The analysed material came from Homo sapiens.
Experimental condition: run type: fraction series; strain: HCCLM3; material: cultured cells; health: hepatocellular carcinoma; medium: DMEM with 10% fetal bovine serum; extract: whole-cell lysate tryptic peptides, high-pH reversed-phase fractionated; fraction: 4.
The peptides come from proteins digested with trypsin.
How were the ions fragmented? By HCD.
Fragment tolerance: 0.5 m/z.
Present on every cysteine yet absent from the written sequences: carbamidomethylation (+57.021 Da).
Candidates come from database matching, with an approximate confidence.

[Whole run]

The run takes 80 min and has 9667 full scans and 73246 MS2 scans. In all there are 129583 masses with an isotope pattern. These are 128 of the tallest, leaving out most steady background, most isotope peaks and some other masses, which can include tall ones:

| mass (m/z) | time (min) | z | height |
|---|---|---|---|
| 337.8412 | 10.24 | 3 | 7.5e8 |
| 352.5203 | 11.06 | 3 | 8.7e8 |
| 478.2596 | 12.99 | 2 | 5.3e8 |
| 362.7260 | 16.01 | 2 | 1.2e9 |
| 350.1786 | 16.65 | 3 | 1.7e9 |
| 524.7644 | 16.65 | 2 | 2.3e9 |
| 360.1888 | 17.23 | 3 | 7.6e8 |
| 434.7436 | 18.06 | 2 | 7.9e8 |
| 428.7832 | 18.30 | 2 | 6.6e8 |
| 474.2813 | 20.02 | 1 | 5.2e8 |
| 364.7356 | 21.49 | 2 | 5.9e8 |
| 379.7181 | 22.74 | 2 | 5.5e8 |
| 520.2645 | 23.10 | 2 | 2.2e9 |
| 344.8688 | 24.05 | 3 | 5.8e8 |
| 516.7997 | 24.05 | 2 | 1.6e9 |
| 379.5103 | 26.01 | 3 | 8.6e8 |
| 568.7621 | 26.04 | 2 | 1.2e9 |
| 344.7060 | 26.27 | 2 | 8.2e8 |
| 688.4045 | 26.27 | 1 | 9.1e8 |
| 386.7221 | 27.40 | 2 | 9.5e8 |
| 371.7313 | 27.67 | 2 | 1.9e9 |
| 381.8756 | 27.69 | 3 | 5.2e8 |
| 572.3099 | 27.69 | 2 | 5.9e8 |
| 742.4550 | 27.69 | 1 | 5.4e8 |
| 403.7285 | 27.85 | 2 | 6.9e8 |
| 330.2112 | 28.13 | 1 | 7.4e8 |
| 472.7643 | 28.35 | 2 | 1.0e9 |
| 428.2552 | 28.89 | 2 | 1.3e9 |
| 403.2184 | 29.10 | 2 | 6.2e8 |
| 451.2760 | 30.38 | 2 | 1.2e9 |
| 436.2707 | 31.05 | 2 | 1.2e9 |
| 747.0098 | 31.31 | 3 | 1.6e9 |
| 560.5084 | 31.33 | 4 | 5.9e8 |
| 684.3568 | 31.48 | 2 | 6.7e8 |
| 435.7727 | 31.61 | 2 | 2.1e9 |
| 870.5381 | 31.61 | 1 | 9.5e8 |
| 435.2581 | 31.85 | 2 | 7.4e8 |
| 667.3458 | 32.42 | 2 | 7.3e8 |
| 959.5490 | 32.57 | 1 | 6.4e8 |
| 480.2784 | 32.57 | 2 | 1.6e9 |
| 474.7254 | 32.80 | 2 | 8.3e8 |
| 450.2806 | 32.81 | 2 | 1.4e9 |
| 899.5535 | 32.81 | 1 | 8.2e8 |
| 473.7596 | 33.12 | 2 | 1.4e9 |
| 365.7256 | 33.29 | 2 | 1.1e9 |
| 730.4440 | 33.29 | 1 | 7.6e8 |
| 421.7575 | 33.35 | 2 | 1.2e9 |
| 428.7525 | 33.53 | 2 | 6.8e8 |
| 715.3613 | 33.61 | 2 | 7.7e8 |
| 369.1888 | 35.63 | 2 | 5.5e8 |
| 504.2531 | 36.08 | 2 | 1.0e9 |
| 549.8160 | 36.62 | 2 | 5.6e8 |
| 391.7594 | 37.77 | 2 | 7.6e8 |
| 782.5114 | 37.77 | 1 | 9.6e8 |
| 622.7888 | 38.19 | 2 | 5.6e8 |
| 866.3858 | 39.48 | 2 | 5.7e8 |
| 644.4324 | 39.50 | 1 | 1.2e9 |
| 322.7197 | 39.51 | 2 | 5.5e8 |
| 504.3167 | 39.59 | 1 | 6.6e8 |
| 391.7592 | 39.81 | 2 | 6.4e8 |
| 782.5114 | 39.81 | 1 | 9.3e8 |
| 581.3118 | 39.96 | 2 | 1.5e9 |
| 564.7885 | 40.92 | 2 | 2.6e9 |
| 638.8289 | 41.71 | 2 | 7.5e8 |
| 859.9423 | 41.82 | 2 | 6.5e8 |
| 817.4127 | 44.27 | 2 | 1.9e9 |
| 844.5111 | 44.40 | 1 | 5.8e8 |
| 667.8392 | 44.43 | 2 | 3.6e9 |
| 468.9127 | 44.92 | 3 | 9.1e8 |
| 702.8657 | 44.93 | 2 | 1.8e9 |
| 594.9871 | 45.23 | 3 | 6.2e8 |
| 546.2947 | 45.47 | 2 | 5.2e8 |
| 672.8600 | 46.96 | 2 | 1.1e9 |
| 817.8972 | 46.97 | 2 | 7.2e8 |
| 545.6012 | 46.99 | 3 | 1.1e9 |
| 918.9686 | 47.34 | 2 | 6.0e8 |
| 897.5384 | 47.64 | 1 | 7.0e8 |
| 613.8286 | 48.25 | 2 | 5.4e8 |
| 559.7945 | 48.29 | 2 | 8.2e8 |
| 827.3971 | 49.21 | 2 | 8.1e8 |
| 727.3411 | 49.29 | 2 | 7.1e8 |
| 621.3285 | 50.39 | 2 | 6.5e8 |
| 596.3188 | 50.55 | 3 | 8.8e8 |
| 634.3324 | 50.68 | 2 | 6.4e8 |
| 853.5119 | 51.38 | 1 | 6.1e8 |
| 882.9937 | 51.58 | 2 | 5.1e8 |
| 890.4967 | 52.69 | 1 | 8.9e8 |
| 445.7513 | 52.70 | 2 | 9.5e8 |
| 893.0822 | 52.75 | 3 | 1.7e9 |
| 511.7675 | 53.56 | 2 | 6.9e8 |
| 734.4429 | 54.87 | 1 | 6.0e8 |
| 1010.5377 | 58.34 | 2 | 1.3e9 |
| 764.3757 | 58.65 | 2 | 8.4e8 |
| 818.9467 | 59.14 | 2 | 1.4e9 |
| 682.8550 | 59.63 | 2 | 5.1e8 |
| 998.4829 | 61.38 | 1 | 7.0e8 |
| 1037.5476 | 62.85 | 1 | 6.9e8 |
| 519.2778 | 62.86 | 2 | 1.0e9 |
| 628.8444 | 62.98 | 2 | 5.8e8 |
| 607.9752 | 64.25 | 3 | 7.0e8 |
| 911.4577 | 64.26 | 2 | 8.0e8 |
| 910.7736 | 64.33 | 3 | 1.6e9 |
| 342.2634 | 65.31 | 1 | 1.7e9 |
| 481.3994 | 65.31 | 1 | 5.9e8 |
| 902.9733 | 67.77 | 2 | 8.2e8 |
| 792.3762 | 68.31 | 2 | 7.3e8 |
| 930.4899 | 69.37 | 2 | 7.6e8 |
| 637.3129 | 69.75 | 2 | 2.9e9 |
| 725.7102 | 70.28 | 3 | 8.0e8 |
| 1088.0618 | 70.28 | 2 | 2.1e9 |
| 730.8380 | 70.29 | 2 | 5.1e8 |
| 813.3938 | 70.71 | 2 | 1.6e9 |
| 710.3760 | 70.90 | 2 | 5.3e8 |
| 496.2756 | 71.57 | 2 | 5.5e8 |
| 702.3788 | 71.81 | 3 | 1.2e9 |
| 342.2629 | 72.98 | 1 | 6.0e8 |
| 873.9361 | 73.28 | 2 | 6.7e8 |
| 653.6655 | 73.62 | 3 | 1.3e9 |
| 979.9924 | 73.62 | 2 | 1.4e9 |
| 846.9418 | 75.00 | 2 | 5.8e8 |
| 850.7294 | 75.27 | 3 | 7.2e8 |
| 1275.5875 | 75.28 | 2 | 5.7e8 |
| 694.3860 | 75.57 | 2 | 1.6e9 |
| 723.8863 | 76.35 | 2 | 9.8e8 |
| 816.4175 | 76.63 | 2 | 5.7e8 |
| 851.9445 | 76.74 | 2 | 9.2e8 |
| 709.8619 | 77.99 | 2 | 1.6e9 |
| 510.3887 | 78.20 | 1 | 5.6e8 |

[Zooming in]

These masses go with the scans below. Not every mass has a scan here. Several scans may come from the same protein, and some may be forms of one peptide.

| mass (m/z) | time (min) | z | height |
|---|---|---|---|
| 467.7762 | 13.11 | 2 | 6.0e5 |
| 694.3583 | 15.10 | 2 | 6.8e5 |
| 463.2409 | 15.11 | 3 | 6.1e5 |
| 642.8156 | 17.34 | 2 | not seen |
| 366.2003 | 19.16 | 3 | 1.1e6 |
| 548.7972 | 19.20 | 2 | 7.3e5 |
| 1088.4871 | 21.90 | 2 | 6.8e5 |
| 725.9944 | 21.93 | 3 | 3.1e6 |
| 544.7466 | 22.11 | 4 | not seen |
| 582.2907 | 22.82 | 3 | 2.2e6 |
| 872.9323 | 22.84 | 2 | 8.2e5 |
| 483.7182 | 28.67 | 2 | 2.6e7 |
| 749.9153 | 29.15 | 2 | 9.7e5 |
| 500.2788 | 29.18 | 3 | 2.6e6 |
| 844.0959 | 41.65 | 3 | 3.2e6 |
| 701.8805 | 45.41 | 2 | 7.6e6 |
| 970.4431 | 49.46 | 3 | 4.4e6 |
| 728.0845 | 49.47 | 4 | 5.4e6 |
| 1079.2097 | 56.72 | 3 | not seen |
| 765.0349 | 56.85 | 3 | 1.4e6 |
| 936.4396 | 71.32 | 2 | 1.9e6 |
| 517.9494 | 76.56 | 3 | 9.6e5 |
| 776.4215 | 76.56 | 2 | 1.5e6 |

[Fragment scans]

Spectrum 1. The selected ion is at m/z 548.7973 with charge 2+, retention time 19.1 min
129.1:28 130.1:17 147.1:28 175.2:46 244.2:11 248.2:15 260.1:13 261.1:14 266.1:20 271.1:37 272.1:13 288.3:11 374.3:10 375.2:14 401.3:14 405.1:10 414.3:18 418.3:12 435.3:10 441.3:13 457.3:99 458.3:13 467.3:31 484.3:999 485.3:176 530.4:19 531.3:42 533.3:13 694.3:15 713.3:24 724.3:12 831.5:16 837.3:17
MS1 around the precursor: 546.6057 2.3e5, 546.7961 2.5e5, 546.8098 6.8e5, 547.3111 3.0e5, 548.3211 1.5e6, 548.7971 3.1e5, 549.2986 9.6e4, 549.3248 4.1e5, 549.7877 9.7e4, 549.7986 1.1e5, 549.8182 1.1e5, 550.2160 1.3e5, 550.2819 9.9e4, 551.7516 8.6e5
Match: GAHHYTGLLK
Certainty: 99%
Other candidates: none in contention
Source protein: Huntingtin (HTT, P42858)
Annotation: 484.3 y8(2+) | 531.3 y5 | 147.1 y1 | 724.3 b7

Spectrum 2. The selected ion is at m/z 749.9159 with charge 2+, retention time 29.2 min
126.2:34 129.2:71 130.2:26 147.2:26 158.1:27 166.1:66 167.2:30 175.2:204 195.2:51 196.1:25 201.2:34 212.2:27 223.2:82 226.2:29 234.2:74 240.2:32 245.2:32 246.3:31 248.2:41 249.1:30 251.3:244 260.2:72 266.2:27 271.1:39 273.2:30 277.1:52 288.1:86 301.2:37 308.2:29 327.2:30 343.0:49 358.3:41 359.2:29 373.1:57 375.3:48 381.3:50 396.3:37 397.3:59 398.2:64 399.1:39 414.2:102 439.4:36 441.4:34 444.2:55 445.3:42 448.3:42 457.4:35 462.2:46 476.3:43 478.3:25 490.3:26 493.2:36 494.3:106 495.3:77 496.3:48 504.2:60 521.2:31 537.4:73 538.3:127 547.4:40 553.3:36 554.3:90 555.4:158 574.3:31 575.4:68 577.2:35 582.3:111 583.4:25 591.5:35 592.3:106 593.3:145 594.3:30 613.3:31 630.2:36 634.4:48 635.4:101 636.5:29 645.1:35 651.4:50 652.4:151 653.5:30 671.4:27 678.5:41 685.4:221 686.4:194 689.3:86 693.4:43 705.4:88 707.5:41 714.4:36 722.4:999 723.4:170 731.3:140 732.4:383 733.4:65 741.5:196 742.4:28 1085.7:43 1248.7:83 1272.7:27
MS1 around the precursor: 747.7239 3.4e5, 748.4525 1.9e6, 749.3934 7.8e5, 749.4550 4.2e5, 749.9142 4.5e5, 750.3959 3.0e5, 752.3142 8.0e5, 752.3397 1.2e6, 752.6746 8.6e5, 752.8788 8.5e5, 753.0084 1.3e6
Match: LHYSEKPPVSITK
Certainty: 90%
Other candidates: none in contention
Source protein: Glycerophosphocholine phosphodiesterase GPCPD1 (GPCPD1, Q9NPB8)
Annotation: 251.3 b2 | 414.2 b3 | 1248.7 y11 | 223.2 a2 | 129.2 y1-18 | 1085.7 y10 | 448.3 y4 | 248.2 y2 | 547.4 y5 | 396.3 b3-18 | 630.2 b5 | 147.2 y1

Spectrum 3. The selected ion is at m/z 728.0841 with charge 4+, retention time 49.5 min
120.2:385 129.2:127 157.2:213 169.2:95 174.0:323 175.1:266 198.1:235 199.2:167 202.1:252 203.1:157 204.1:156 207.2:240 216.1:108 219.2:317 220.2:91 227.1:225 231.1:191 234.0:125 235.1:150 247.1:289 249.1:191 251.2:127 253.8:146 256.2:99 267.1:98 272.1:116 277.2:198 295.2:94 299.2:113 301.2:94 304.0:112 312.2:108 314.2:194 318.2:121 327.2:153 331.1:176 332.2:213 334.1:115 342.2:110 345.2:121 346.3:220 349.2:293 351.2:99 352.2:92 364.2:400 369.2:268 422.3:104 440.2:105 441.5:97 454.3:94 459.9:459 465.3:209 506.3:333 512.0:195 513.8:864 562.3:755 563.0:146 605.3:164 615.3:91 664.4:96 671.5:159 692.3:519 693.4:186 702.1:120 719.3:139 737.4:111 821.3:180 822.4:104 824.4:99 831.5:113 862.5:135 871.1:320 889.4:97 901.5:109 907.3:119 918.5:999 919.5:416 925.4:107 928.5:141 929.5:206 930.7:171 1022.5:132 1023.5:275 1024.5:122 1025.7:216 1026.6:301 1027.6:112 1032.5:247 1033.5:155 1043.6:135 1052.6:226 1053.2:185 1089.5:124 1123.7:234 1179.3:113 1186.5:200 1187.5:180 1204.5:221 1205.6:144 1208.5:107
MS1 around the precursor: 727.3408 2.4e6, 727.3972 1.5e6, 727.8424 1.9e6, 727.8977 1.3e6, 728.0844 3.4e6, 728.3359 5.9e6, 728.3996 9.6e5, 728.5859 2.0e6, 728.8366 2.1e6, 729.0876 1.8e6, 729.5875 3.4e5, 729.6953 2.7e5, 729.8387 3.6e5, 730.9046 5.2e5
Match: NSFEGSAIPEHPEFSTFNPESVHGHR
Certainty: 99%
Other candidates: none in contention
Source protein: Protocadherin Fat 1 (FAT1, Q14517)
Annotation: 918.5 y8 | 692.3 y6 | 459.9 y8(2+) | 919.5 y8 13C | 120.2 Imm-F | 506.3 y4 | 174.0 a2 | 871.1 y15(2+) | 349.2 b3 | 369.2 y3 | 175.1 y1 | 202.1 b2 | 1032.5 y9 or b10 | 1052.6 y18(2+) | 332.2 b3-17 | 693.4 y6 13C | 821.3 y7 | 331.1 b3-18 | 605.3 y5 | 253.8 y4(2+) | 312.2 y2 | 351.2 y3-18

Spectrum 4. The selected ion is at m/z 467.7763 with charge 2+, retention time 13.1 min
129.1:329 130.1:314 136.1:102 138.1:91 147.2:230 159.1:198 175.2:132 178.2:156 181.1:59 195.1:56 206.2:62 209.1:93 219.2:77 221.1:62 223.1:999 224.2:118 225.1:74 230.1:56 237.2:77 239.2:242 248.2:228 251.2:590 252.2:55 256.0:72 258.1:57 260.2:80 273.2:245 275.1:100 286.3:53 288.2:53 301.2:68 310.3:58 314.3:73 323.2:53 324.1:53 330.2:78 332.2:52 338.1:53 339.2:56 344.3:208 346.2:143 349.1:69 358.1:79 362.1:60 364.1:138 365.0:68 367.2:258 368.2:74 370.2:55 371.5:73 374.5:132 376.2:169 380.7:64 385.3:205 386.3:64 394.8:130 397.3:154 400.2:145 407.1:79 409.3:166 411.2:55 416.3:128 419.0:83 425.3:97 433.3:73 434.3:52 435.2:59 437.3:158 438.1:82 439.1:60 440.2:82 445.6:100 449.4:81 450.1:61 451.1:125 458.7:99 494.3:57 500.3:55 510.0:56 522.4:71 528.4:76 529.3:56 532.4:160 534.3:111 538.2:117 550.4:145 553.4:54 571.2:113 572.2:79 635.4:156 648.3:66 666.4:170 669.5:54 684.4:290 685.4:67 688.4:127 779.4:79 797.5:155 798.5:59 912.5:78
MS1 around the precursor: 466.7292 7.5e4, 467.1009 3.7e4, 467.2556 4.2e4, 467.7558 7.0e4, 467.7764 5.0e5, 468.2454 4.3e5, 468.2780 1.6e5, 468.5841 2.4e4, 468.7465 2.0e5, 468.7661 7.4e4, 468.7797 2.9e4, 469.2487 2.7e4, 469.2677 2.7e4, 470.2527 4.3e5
Match: HILSVHTK
Certainty: 50%
Other candidates: HIISVHTK - 50%
The sequence fits with Ile and with Leu.
Source protein: Zinc finger Y-chromosomal protein (ZFY, P08048) (or a close relative)
Annotation under the best match: 223.1 a2 | 251.2 b2 | 129.1 y1-18 | 684.4 y6 | 367.2 y3-18 | 147.2 y1 | 248.2 y2 | 385.3 y3 | 666.4 y6-18 | 532.4 b5-18 | 797.5 y7 | 550.4 b5 | 346.2 b3-18 | 571.2 y5 | 458.7 parent-18(2+) | 779.4 y7-18 | 433.3 b4-18 | 522.4 a5 | 685.4 y6 13C | 386.3 y3 13C | 798.5 y7 13C | 230.1 y2-18 | 669.5 b6-18 | 553.4 y5-18

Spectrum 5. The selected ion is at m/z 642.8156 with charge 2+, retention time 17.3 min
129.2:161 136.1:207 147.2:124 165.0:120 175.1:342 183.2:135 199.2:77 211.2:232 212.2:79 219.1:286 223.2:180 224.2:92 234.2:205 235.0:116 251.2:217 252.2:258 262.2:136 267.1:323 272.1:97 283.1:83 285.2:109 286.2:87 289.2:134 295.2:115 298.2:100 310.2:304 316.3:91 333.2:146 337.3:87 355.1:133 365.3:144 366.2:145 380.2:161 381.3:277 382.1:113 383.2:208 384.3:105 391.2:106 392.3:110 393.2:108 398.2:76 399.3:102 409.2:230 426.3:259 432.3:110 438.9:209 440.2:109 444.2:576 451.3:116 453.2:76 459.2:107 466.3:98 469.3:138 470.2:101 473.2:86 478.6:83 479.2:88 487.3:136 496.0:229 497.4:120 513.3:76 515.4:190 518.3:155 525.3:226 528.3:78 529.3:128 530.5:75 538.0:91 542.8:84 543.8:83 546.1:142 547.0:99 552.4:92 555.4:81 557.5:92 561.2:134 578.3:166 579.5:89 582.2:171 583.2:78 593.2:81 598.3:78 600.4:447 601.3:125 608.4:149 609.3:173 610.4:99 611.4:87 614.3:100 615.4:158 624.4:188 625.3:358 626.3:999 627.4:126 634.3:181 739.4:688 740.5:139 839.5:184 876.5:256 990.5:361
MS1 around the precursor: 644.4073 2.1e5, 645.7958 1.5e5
Match: YMNHLTVHNR
Certainty: 99%
Other candidates: none in contention
Source protein: Tafazzin (TAFAZZIN, Q16635)
Annotation: 626.3 y5 | 739.4 y6 | 990.5 y8 | 175.1 y1 | 267.1 a2 | 381.3 a3 | 426.3 y3 | 876.5 y7 | 409.2 b3 | 525.3 y4 | 438.9 y7(2+) | 609.3 y5-17 | 518.3 a4 | 740.5 y6 13C | 289.2 y2 | 529.3 b4-17 | 627.4 y5 13C | 295.2 b2 | 391.2 b3-18 | 272.1 y2-17 | 528.3 b4-18

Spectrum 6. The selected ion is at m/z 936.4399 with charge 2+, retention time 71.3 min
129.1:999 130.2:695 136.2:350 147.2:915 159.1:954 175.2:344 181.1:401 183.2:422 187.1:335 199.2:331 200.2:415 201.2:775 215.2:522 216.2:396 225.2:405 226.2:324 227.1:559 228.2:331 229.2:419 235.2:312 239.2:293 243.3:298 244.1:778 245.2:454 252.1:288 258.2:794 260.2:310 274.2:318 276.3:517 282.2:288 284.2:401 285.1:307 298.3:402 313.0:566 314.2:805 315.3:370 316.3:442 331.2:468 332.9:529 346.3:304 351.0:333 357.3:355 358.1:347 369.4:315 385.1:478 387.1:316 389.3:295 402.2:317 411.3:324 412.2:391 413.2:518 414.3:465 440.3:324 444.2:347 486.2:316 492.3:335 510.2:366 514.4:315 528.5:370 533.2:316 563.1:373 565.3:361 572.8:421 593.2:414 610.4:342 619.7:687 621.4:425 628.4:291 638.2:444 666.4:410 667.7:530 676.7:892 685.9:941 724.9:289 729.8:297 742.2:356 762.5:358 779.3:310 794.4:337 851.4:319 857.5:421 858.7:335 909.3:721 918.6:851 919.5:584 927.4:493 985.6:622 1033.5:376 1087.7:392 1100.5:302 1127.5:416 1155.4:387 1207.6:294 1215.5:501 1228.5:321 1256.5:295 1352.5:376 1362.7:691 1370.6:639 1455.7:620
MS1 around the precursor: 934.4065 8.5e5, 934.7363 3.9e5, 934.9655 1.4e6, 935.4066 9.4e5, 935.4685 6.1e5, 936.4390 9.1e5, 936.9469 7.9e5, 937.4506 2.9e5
Match: unassigned

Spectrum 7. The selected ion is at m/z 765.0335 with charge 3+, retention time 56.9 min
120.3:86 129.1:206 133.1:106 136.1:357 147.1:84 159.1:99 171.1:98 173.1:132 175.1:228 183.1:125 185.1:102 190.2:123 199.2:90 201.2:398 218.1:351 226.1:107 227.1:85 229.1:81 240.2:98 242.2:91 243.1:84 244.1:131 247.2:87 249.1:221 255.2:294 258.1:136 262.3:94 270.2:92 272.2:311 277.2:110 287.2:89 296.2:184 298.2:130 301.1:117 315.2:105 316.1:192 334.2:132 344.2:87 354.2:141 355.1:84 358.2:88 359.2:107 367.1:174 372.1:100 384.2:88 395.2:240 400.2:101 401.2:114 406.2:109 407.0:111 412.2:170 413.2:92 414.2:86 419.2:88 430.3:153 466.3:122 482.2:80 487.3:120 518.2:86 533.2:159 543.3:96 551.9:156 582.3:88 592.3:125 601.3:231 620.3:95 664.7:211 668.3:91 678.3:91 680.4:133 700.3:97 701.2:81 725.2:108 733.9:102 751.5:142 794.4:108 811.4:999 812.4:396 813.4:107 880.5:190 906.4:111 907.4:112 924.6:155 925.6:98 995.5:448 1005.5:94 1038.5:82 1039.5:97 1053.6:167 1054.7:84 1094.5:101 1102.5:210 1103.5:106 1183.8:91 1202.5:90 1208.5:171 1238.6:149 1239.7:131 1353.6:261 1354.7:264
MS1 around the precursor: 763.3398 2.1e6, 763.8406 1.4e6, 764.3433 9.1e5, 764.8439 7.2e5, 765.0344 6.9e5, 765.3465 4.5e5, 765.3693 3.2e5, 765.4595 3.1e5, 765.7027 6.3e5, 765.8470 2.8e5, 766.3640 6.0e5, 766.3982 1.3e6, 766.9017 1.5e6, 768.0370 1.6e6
Match: GCMDSIYLN(deam)GQELPLNSKPR
Certainty: 85%
Other candidates: GCMDSIYLNGQ(deam)ELPLNSKPR - 15%
Positional isomers that this scan does not fully resolve.
Source protein: Protocadherin Fat 1 (FAT1, Q14517)
Annotation under the best match: 811.4 y7 | 812.4 y7 13C | 136.1 Imm-Y | 218.1 b2 | 272.2 y2 | 255.2 y2-17 | 601.3 y5 | 175.1 y1 | 1053.6 y9 | 924.6 y8 | 1238.6 y11 | 1239.7 y11 13C | 487.3 y4 | 794.4 y7-17 | 733.9 y13(2+) | 400.2 y3 | 925.6 y8 13C | 1054.7 y9 13C | 1038.5 y18(2+)

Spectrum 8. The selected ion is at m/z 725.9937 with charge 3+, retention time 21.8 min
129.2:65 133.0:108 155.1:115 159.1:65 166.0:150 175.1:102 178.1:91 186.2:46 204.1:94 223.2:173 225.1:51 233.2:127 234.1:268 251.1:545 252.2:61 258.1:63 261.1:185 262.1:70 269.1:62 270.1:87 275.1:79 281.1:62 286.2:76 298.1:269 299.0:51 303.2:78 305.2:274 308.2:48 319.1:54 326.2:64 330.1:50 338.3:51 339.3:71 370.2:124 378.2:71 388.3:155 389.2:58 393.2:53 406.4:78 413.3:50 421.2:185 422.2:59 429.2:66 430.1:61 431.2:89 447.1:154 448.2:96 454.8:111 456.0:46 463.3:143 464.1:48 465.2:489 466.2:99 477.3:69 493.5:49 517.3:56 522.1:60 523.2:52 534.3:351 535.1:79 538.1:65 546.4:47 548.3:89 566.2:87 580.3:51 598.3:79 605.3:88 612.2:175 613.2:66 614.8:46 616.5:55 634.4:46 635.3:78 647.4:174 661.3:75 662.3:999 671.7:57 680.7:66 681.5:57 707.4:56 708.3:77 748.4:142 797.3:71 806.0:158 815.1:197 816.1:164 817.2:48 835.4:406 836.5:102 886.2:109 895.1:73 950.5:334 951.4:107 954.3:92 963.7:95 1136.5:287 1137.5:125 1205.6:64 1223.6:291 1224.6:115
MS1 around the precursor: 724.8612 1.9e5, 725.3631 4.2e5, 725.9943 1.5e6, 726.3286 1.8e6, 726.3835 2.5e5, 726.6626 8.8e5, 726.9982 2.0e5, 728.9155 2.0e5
Match: LHHCPGNHSWDSTISGSQR
Certainty: 99%
Other candidates: none in contention
Source protein: Receptor-interacting serine/threonine-protein kinase 2 (RIPK2, O43353)
Annotation: 251.1 b2 | 835.4 y8 | 534.3 y5 | 950.5 y9 | 1223.6 y11 | 1136.5 y10 | 815.1 y15(2+) | 612.2 y11(2+) | 647.4 y6 | 223.2 a2 | 806.0 y15-18(2+) | 388.3 b3 | 447.1 y4 | 748.4 y7 | 233.2 b2-18 | 1137.5 y10 13C | 370.2 b3-18 | 1224.6 y11 13C | 951.4 y9 13C | 836.5 y8 13C | 175.1 y1 | 963.7 y17(2+) | 548.3 b4 | 303.2 y2 | 895.1 y16(2+) | 680.7 y12(2+) | 159.1 Imm-W | 389.2 b3 13C | 517.3 y5-17

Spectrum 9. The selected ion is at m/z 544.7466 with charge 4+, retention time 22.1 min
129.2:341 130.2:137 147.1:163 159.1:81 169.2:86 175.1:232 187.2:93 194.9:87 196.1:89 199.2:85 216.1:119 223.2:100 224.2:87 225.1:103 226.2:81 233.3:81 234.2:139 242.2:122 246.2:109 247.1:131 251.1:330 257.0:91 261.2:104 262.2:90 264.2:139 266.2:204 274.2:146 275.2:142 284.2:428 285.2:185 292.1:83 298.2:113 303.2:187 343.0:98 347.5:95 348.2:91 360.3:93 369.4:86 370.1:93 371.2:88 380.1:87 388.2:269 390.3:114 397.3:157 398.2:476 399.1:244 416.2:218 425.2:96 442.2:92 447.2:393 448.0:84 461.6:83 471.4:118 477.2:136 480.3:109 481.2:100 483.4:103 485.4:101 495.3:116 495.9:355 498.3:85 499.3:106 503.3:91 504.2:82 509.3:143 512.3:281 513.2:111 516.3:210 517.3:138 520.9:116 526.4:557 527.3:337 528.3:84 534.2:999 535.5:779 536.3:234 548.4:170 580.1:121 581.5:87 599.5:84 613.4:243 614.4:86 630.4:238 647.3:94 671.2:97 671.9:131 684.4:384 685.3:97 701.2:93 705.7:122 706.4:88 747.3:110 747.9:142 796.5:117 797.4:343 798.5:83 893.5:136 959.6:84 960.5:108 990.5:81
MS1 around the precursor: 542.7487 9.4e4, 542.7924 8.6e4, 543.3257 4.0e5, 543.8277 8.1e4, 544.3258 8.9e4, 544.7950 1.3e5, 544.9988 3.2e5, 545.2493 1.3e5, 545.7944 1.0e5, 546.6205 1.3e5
Same neutral mass as scan 8, at another charge and at about the same time. Recurring here: scan 8's b2, b3, y1, y2, y4, y5 and y6.
Match: LHHCPGNHSWDSTISGSQR
Certainty: 99%
Other candidates: none in contention
Source protein: Receptor-interacting serine/threonine-protein kinase 2 (RIPK2, O43353)
Annotation: 534.2 y5 | 447.2 y4 | 684.4 b6-18 | 251.1 b2 | 388.2 b3 | 630.4 y6-17 | 175.1 y1 | 516.3 y5-18 | 303.2 y2 | 477.2 b8(2+) or b12(3+) | 520.9 b9(2+) | 390.3 y3 | 685.3 b6-18 13C | 647.3 y6 | 448.0 y4 13C | 159.1 Imm-W

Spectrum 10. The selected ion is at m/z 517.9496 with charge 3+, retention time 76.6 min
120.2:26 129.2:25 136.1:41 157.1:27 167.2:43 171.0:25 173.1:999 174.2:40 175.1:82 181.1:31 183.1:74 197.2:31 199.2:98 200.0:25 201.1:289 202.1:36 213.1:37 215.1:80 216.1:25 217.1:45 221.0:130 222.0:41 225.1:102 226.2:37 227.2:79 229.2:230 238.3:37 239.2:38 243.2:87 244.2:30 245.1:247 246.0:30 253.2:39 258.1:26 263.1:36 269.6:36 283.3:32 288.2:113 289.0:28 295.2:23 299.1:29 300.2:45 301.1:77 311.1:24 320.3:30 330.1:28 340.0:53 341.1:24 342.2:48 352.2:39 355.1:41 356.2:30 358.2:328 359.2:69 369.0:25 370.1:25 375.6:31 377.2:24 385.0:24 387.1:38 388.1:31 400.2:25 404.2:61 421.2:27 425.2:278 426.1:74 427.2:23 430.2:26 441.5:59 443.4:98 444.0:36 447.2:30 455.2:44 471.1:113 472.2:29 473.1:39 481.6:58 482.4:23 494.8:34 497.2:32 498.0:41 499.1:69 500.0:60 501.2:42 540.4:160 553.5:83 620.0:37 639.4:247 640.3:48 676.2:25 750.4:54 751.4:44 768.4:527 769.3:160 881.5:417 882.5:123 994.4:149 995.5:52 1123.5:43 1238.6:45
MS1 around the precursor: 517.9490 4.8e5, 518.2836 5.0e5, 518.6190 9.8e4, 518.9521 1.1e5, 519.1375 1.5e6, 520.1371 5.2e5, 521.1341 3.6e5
Match: SLLDELLEVDHIR
Certainty: 99%
Other candidates: none in contention
Source protein: Sterol O-acyltransferase 1 (SOAT1, P35610)
Annotation: 173.1 a2 | 768.4 y6 | 881.5 y7 | 201.1 b2 | 425.2 y3 | 639.4 y5 | 540.4 y4 | 769.3 y6 13C | 994.4 y8 | 882.5 y7 13C | 288.2 y2 | 553.5 y9-18(2+) | 175.1 y1 | 183.1 b2-18 | 426.1 y3 13C | 995.5 y8 13C | 640.3 y5 13C | 1238.6 y10 | 1123.5 y9 | 620.0 y10(2+) | 157.1 y1-18

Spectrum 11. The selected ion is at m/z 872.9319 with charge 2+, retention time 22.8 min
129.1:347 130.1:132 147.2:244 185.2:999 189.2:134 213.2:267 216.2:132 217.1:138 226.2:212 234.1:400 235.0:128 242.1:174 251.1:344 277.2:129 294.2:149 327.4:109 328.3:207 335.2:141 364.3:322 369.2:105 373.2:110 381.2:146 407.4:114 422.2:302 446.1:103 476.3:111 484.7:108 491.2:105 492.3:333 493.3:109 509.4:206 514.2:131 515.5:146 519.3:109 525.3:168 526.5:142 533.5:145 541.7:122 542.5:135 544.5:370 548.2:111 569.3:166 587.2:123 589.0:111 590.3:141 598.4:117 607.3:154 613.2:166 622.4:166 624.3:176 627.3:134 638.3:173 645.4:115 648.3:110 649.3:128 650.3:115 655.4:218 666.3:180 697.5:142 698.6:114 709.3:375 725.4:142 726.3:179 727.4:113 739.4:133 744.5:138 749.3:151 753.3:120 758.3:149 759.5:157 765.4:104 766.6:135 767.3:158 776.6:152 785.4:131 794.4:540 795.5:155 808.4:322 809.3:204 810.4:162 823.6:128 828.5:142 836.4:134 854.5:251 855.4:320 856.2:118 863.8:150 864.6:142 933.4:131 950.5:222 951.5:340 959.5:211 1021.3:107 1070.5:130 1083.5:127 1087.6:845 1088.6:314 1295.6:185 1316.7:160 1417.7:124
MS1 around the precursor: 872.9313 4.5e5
Match: VIDTNDHRPQFSTSK
Certainty: 99%
Other candidates: none in contention
Source protein: Protocadherin Fat 1 (FAT1, Q14517)
Annotation: 185.2 a2 | 1087.6 y9 | 794.4 y7 | 234.1 y2 | 709.3 y12(2+) | 544.5 y9(2+) | 129.1 y1-18 | 951.5 b8 | 1088.6 y9 13C | 422.2 y4 | 213.2 b2 | 147.2 y1 | 950.5 y8 | 328.3 b3 | 525.3 b5-18 | 569.3 y5 | 1316.7 y11 | 767.3 a7 or y13(2+) | 795.5 y7 13C | 335.2 y3 | 217.1 y2-17 | 216.2 y2-18 | 933.4 b8-18 | 823.6 y14(2+) | 1417.7 y12

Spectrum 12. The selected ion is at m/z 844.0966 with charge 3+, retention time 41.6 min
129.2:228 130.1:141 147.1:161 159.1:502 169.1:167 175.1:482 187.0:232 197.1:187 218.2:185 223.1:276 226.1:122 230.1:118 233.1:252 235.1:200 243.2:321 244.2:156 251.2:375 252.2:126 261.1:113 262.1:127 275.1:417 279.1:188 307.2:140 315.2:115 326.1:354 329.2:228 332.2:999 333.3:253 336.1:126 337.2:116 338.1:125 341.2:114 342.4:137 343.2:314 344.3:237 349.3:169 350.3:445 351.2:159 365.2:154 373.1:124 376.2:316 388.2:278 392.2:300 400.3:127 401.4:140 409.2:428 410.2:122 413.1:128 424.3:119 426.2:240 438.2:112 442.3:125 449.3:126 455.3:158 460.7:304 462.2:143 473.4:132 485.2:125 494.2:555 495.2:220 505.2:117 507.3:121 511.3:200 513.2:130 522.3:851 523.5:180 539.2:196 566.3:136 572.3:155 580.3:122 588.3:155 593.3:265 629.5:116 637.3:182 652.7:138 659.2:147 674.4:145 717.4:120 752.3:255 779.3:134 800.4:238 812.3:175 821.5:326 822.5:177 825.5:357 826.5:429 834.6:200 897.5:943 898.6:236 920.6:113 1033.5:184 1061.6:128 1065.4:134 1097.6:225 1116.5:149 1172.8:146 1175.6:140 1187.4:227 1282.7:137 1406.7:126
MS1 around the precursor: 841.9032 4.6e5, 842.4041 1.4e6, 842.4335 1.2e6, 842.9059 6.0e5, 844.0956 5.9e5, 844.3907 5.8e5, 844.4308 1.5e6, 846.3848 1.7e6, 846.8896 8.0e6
Match: SVSQGHRPVINEESLPYDIPHR
Certainty: 99%
Other candidates: none in contention
Source protein: Receptor-interacting serine/threonine-protein kinase 2 (RIPK2, O43353)
Annotation: 897.5 y7 | 522.3 y4 | 159.1 a2 | 175.1 y1 | 409.2 y3 | 392.2 y3-17 or b11(3+) | 800.4 y6 | 898.6 y7 13C | 187.0 b2 | 1097.6 y9 | 1033.5 a10 | 637.3 y5 | 523.5 y4 13C | 169.1 b2-18 | 588.3 b11(2+) | 1172.8 y20(2+) | 1175.6 b11 | 1061.6 b10 or b19(2+) | 449.3 y7(2+) | 410.2 y3 13C | 717.4 b13(2+)

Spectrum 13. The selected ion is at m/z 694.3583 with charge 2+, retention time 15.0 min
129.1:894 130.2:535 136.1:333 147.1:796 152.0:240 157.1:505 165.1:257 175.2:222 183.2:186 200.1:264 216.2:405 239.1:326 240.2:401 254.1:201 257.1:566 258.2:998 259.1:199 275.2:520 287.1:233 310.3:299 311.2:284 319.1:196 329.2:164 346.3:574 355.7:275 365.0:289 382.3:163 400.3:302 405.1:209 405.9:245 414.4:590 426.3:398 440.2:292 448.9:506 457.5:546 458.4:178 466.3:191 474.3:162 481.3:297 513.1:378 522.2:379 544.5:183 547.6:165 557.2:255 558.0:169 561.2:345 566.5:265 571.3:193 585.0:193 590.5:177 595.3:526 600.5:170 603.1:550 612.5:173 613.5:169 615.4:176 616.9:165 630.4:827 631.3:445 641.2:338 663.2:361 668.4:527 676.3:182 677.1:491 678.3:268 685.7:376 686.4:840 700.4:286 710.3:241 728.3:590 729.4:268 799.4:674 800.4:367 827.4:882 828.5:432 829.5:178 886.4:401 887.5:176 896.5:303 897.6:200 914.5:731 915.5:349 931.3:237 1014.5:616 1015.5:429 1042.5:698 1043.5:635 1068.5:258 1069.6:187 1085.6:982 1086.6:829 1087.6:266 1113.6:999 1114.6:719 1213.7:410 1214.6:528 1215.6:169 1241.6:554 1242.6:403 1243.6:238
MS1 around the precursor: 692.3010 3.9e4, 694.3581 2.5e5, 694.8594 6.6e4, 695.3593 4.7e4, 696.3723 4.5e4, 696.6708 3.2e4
Match: RPGVACSVSQAQK
Certainty: 99%
Other candidates: none in contention
Source protein: Large ribosomal subunit protein uL6 (RPL9, P32969)
Annotation: 1113.6 b11 | 129.1 a1 or y1-18 | 827.4 b8 | 147.1 y1 | 914.5 b9 | 1114.6 b11 13C | 1042.5 b10 | 728.3 b7 | 346.3 y3 | 257.1 y2-18 | 1241.6 b12 | 275.2 y2 | 828.5 b8 13C | 1242.6 b12 13C | 685.7 parent-18(2+) | 915.5 b9 13C | 561.2 y5 | 481.3 b5 | 700.4 a7 | 311.2 b3 | 710.3 b7-18 | 254.1 b2 | 329.2 y3-17 | 382.3 a4 | 474.3 y4

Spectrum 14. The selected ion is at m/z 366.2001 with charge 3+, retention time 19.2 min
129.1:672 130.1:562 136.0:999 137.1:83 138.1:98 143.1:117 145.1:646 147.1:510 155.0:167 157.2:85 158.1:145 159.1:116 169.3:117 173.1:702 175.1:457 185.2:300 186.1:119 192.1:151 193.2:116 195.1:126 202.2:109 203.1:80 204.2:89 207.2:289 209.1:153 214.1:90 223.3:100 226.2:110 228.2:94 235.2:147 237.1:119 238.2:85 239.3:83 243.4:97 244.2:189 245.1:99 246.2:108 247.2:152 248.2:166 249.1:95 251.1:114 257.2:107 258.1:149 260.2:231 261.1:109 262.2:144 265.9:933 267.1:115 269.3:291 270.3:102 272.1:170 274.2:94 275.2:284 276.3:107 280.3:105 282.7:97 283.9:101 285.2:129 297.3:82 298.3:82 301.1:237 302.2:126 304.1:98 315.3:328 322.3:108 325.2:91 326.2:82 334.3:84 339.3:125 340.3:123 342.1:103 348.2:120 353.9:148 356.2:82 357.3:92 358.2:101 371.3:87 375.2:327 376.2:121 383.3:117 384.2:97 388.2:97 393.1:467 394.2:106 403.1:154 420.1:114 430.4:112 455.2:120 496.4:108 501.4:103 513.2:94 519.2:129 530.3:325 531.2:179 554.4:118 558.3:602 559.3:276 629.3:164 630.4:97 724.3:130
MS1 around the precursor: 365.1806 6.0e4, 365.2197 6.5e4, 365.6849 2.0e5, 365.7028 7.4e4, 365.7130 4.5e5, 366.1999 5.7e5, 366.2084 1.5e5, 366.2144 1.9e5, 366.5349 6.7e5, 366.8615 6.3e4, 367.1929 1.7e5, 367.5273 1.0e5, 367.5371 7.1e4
Match: GAHHYTGLLK
Certainty: 99%
Other candidates: none in contention
Source protein: Huntingtin (HTT, P42858)
Annotation: 136.0 Imm-Y | 129.1 b2 | 147.1 y1 | 260.2 y2 | 403.1 b4 | 724.3 b7 | 430.4 y4 | 334.3 b6(2+)

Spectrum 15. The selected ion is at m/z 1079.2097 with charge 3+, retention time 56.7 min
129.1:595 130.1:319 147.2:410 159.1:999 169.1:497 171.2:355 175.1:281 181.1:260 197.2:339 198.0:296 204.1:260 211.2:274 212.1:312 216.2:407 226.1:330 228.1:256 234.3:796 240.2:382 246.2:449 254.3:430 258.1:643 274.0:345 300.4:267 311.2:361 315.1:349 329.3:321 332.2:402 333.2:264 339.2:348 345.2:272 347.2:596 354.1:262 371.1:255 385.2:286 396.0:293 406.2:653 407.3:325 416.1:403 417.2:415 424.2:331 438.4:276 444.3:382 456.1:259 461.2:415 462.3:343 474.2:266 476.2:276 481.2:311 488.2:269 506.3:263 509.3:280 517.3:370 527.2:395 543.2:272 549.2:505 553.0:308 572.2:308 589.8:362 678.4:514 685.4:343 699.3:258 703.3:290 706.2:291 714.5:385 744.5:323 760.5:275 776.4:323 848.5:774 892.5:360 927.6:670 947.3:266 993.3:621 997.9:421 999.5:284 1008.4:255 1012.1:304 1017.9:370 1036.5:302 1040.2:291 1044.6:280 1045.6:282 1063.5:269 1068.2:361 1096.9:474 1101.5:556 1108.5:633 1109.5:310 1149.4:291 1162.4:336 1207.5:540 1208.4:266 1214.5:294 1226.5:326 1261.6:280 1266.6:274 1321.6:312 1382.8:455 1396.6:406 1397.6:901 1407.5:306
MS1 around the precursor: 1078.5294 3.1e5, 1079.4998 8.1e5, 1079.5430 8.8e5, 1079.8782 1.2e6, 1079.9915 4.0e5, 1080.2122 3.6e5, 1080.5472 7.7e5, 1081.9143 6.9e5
Match: LGSWQEKEEDARPNAAAPALGPVGLESDLSK
Certainty: 99%
Other candidates: none in contention
Source protein: Rho GTPase-activating protein 27 (ARHGAP27, Q6ZUM4)
Annotation: 159.1 Imm-W | 234.3 y2 | 848.5 y8 | 927.6 b17(2+) | 258.1 b3 | 347.2 y3 | 129.1 y1-18 | 1101.5 y11 | 678.4 y6 | 549.2 y5 | 1096.9 b21(2+) | 1382.8 y14 | 147.2 y1 | 1396.6 y27(2+) | 444.3 b4 | 240.2 b3-18 | 1017.9 y21(2+) | 1068.2 b20(2+) | 171.2 b2 | 462.3 y4 | 572.2 b5 | 1044.6 y10 | 760.5 y23(3+) | 474.2 y9(2+)

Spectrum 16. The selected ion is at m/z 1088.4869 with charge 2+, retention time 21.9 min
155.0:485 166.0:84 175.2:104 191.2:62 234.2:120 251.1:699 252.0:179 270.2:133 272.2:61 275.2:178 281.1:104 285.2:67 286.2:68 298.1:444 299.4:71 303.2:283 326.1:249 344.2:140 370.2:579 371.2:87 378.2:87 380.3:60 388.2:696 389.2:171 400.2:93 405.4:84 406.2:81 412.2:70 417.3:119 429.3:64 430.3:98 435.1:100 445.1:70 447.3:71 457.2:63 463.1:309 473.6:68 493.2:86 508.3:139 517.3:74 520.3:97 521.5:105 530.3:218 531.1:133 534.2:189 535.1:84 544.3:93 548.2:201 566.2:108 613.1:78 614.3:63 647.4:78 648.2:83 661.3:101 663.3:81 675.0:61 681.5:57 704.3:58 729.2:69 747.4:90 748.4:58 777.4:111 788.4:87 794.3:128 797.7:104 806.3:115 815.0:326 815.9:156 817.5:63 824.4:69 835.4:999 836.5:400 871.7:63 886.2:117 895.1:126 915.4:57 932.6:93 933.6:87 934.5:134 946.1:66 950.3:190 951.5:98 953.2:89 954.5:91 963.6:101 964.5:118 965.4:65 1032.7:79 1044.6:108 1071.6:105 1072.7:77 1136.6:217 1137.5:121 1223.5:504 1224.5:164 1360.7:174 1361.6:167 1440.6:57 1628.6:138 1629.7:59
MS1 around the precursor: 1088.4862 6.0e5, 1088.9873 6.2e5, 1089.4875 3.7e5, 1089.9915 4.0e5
The same neutral mass as scan 8, at another charge and at about the same time. Recurring here: scan 8's y7, y8, y9, y10, y11, y15(2+), y16(2+) and y17(2+).
Match: LHHCPGNHSWDSTISGSQR
Certainty: 99%
Other candidates: none in contention
Source protein: Receptor-interacting serine/threonine-protein kinase 2 (RIPK2, O43353)
Annotation: 835.4 y8 | 251.1 b2 | 388.2 b3 | 370.2 b3-18 | 1223.5 y11 | 836.5 y8 13C | 815.0 y15(2+) | 303.2 y2 | 530.3 b4-18 | 1136.6 y10 | 548.2 b4 | 950.3 y9 | 534.2 y5 | 1360.7 y12 | 389.2 b3 13C | 1361.6 y12 13C | 1224.5 y11 13C | 1628.6 y15 | 895.1 y16(2+) | 1137.5 y10 13C | 175.2 y1 | 963.6 y17(2+) | 951.5 y9 13C | 371.2 b3-18 13C | 788.4 a7 | 535.1 y5 13C | 647.4 y6 | 517.3 y5-17 | 447.3 y4 | 286.2 y2-17 | 285.2 y2-18 | 429.3 y4-18 | 817.5 y8-18 | 1629.7 y15 13C | 748.4 y7

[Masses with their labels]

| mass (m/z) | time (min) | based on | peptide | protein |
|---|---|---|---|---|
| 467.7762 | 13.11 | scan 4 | HILSVHTK (I or L uncertain) | ZFY (or a close relative) |
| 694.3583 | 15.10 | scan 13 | RPGVACSVSQAQK | RPL9 |
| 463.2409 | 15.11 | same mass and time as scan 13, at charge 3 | RPGVACSVSQAQK | RPL9 |
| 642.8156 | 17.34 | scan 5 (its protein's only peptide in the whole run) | YMNHLTVHNR | TAFAZZIN (rests on one peptide) |
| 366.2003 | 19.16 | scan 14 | GAHHYTGLLK | HTT |
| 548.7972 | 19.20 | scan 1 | GAHHYTGLLK | HTT |
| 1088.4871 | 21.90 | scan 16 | LHHCPGNHSWDSTISGSQR | RIPK2 |
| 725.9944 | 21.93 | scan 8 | LHHCPGNHSWDSTISGSQR | RIPK2 |
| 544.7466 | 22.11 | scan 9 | LHHCPGNHSWDSTISGSQR | RIPK2 |
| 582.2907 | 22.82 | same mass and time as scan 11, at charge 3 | VIDTNDHRPQFSTSK | FAT1 |
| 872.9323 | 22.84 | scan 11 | VIDTNDHRPQFSTSK | FAT1 |
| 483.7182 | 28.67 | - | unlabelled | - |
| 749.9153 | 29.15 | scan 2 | LHYSEKPPVSITK | GPCPD1 |
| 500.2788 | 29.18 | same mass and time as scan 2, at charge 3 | LHYSEKPPVSITK | GPCPD1 |
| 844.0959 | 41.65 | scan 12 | SVSQGHRPVINEESLPYDIPHR | RIPK2 |
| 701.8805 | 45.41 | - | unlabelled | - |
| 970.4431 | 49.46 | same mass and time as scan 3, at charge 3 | NSFEGSAIPEHPEFSTFNPESVHGHR | FAT1 |
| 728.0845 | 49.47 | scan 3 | NSFEGSAIPEHPEFSTFNPESVHGHR | FAT1 |
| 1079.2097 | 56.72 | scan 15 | LGSWQEKEEDARPNAAAPALGPVGLESDLSK | ARHGAP27 |
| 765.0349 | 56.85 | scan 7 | GCMDSIYLN(deam)GQELPLNSKPR (site uncertain) | FAT1 |
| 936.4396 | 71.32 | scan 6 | unlabelled | - |
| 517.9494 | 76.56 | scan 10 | SLLDELLEVDHIR | SOAT1 |
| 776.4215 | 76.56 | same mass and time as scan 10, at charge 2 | SLLDELLEVDHIR | SOAT1 |

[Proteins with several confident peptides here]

- Scans 3, 7 and 11: 3 peptides of Protocadherin Fat 1 (FAT1, Q14517). These scans cover residues 1446-1460, 3975-3994 and 4271-4296 of its 4588 residues.
- Scans 8, 9, 12 and 16: 2 peptides of Receptor-interacting serine/threonine-protein kinase 2 (RIPK2, O43353). These scans cover residues 241-262 and 385-403 of its 540 residues.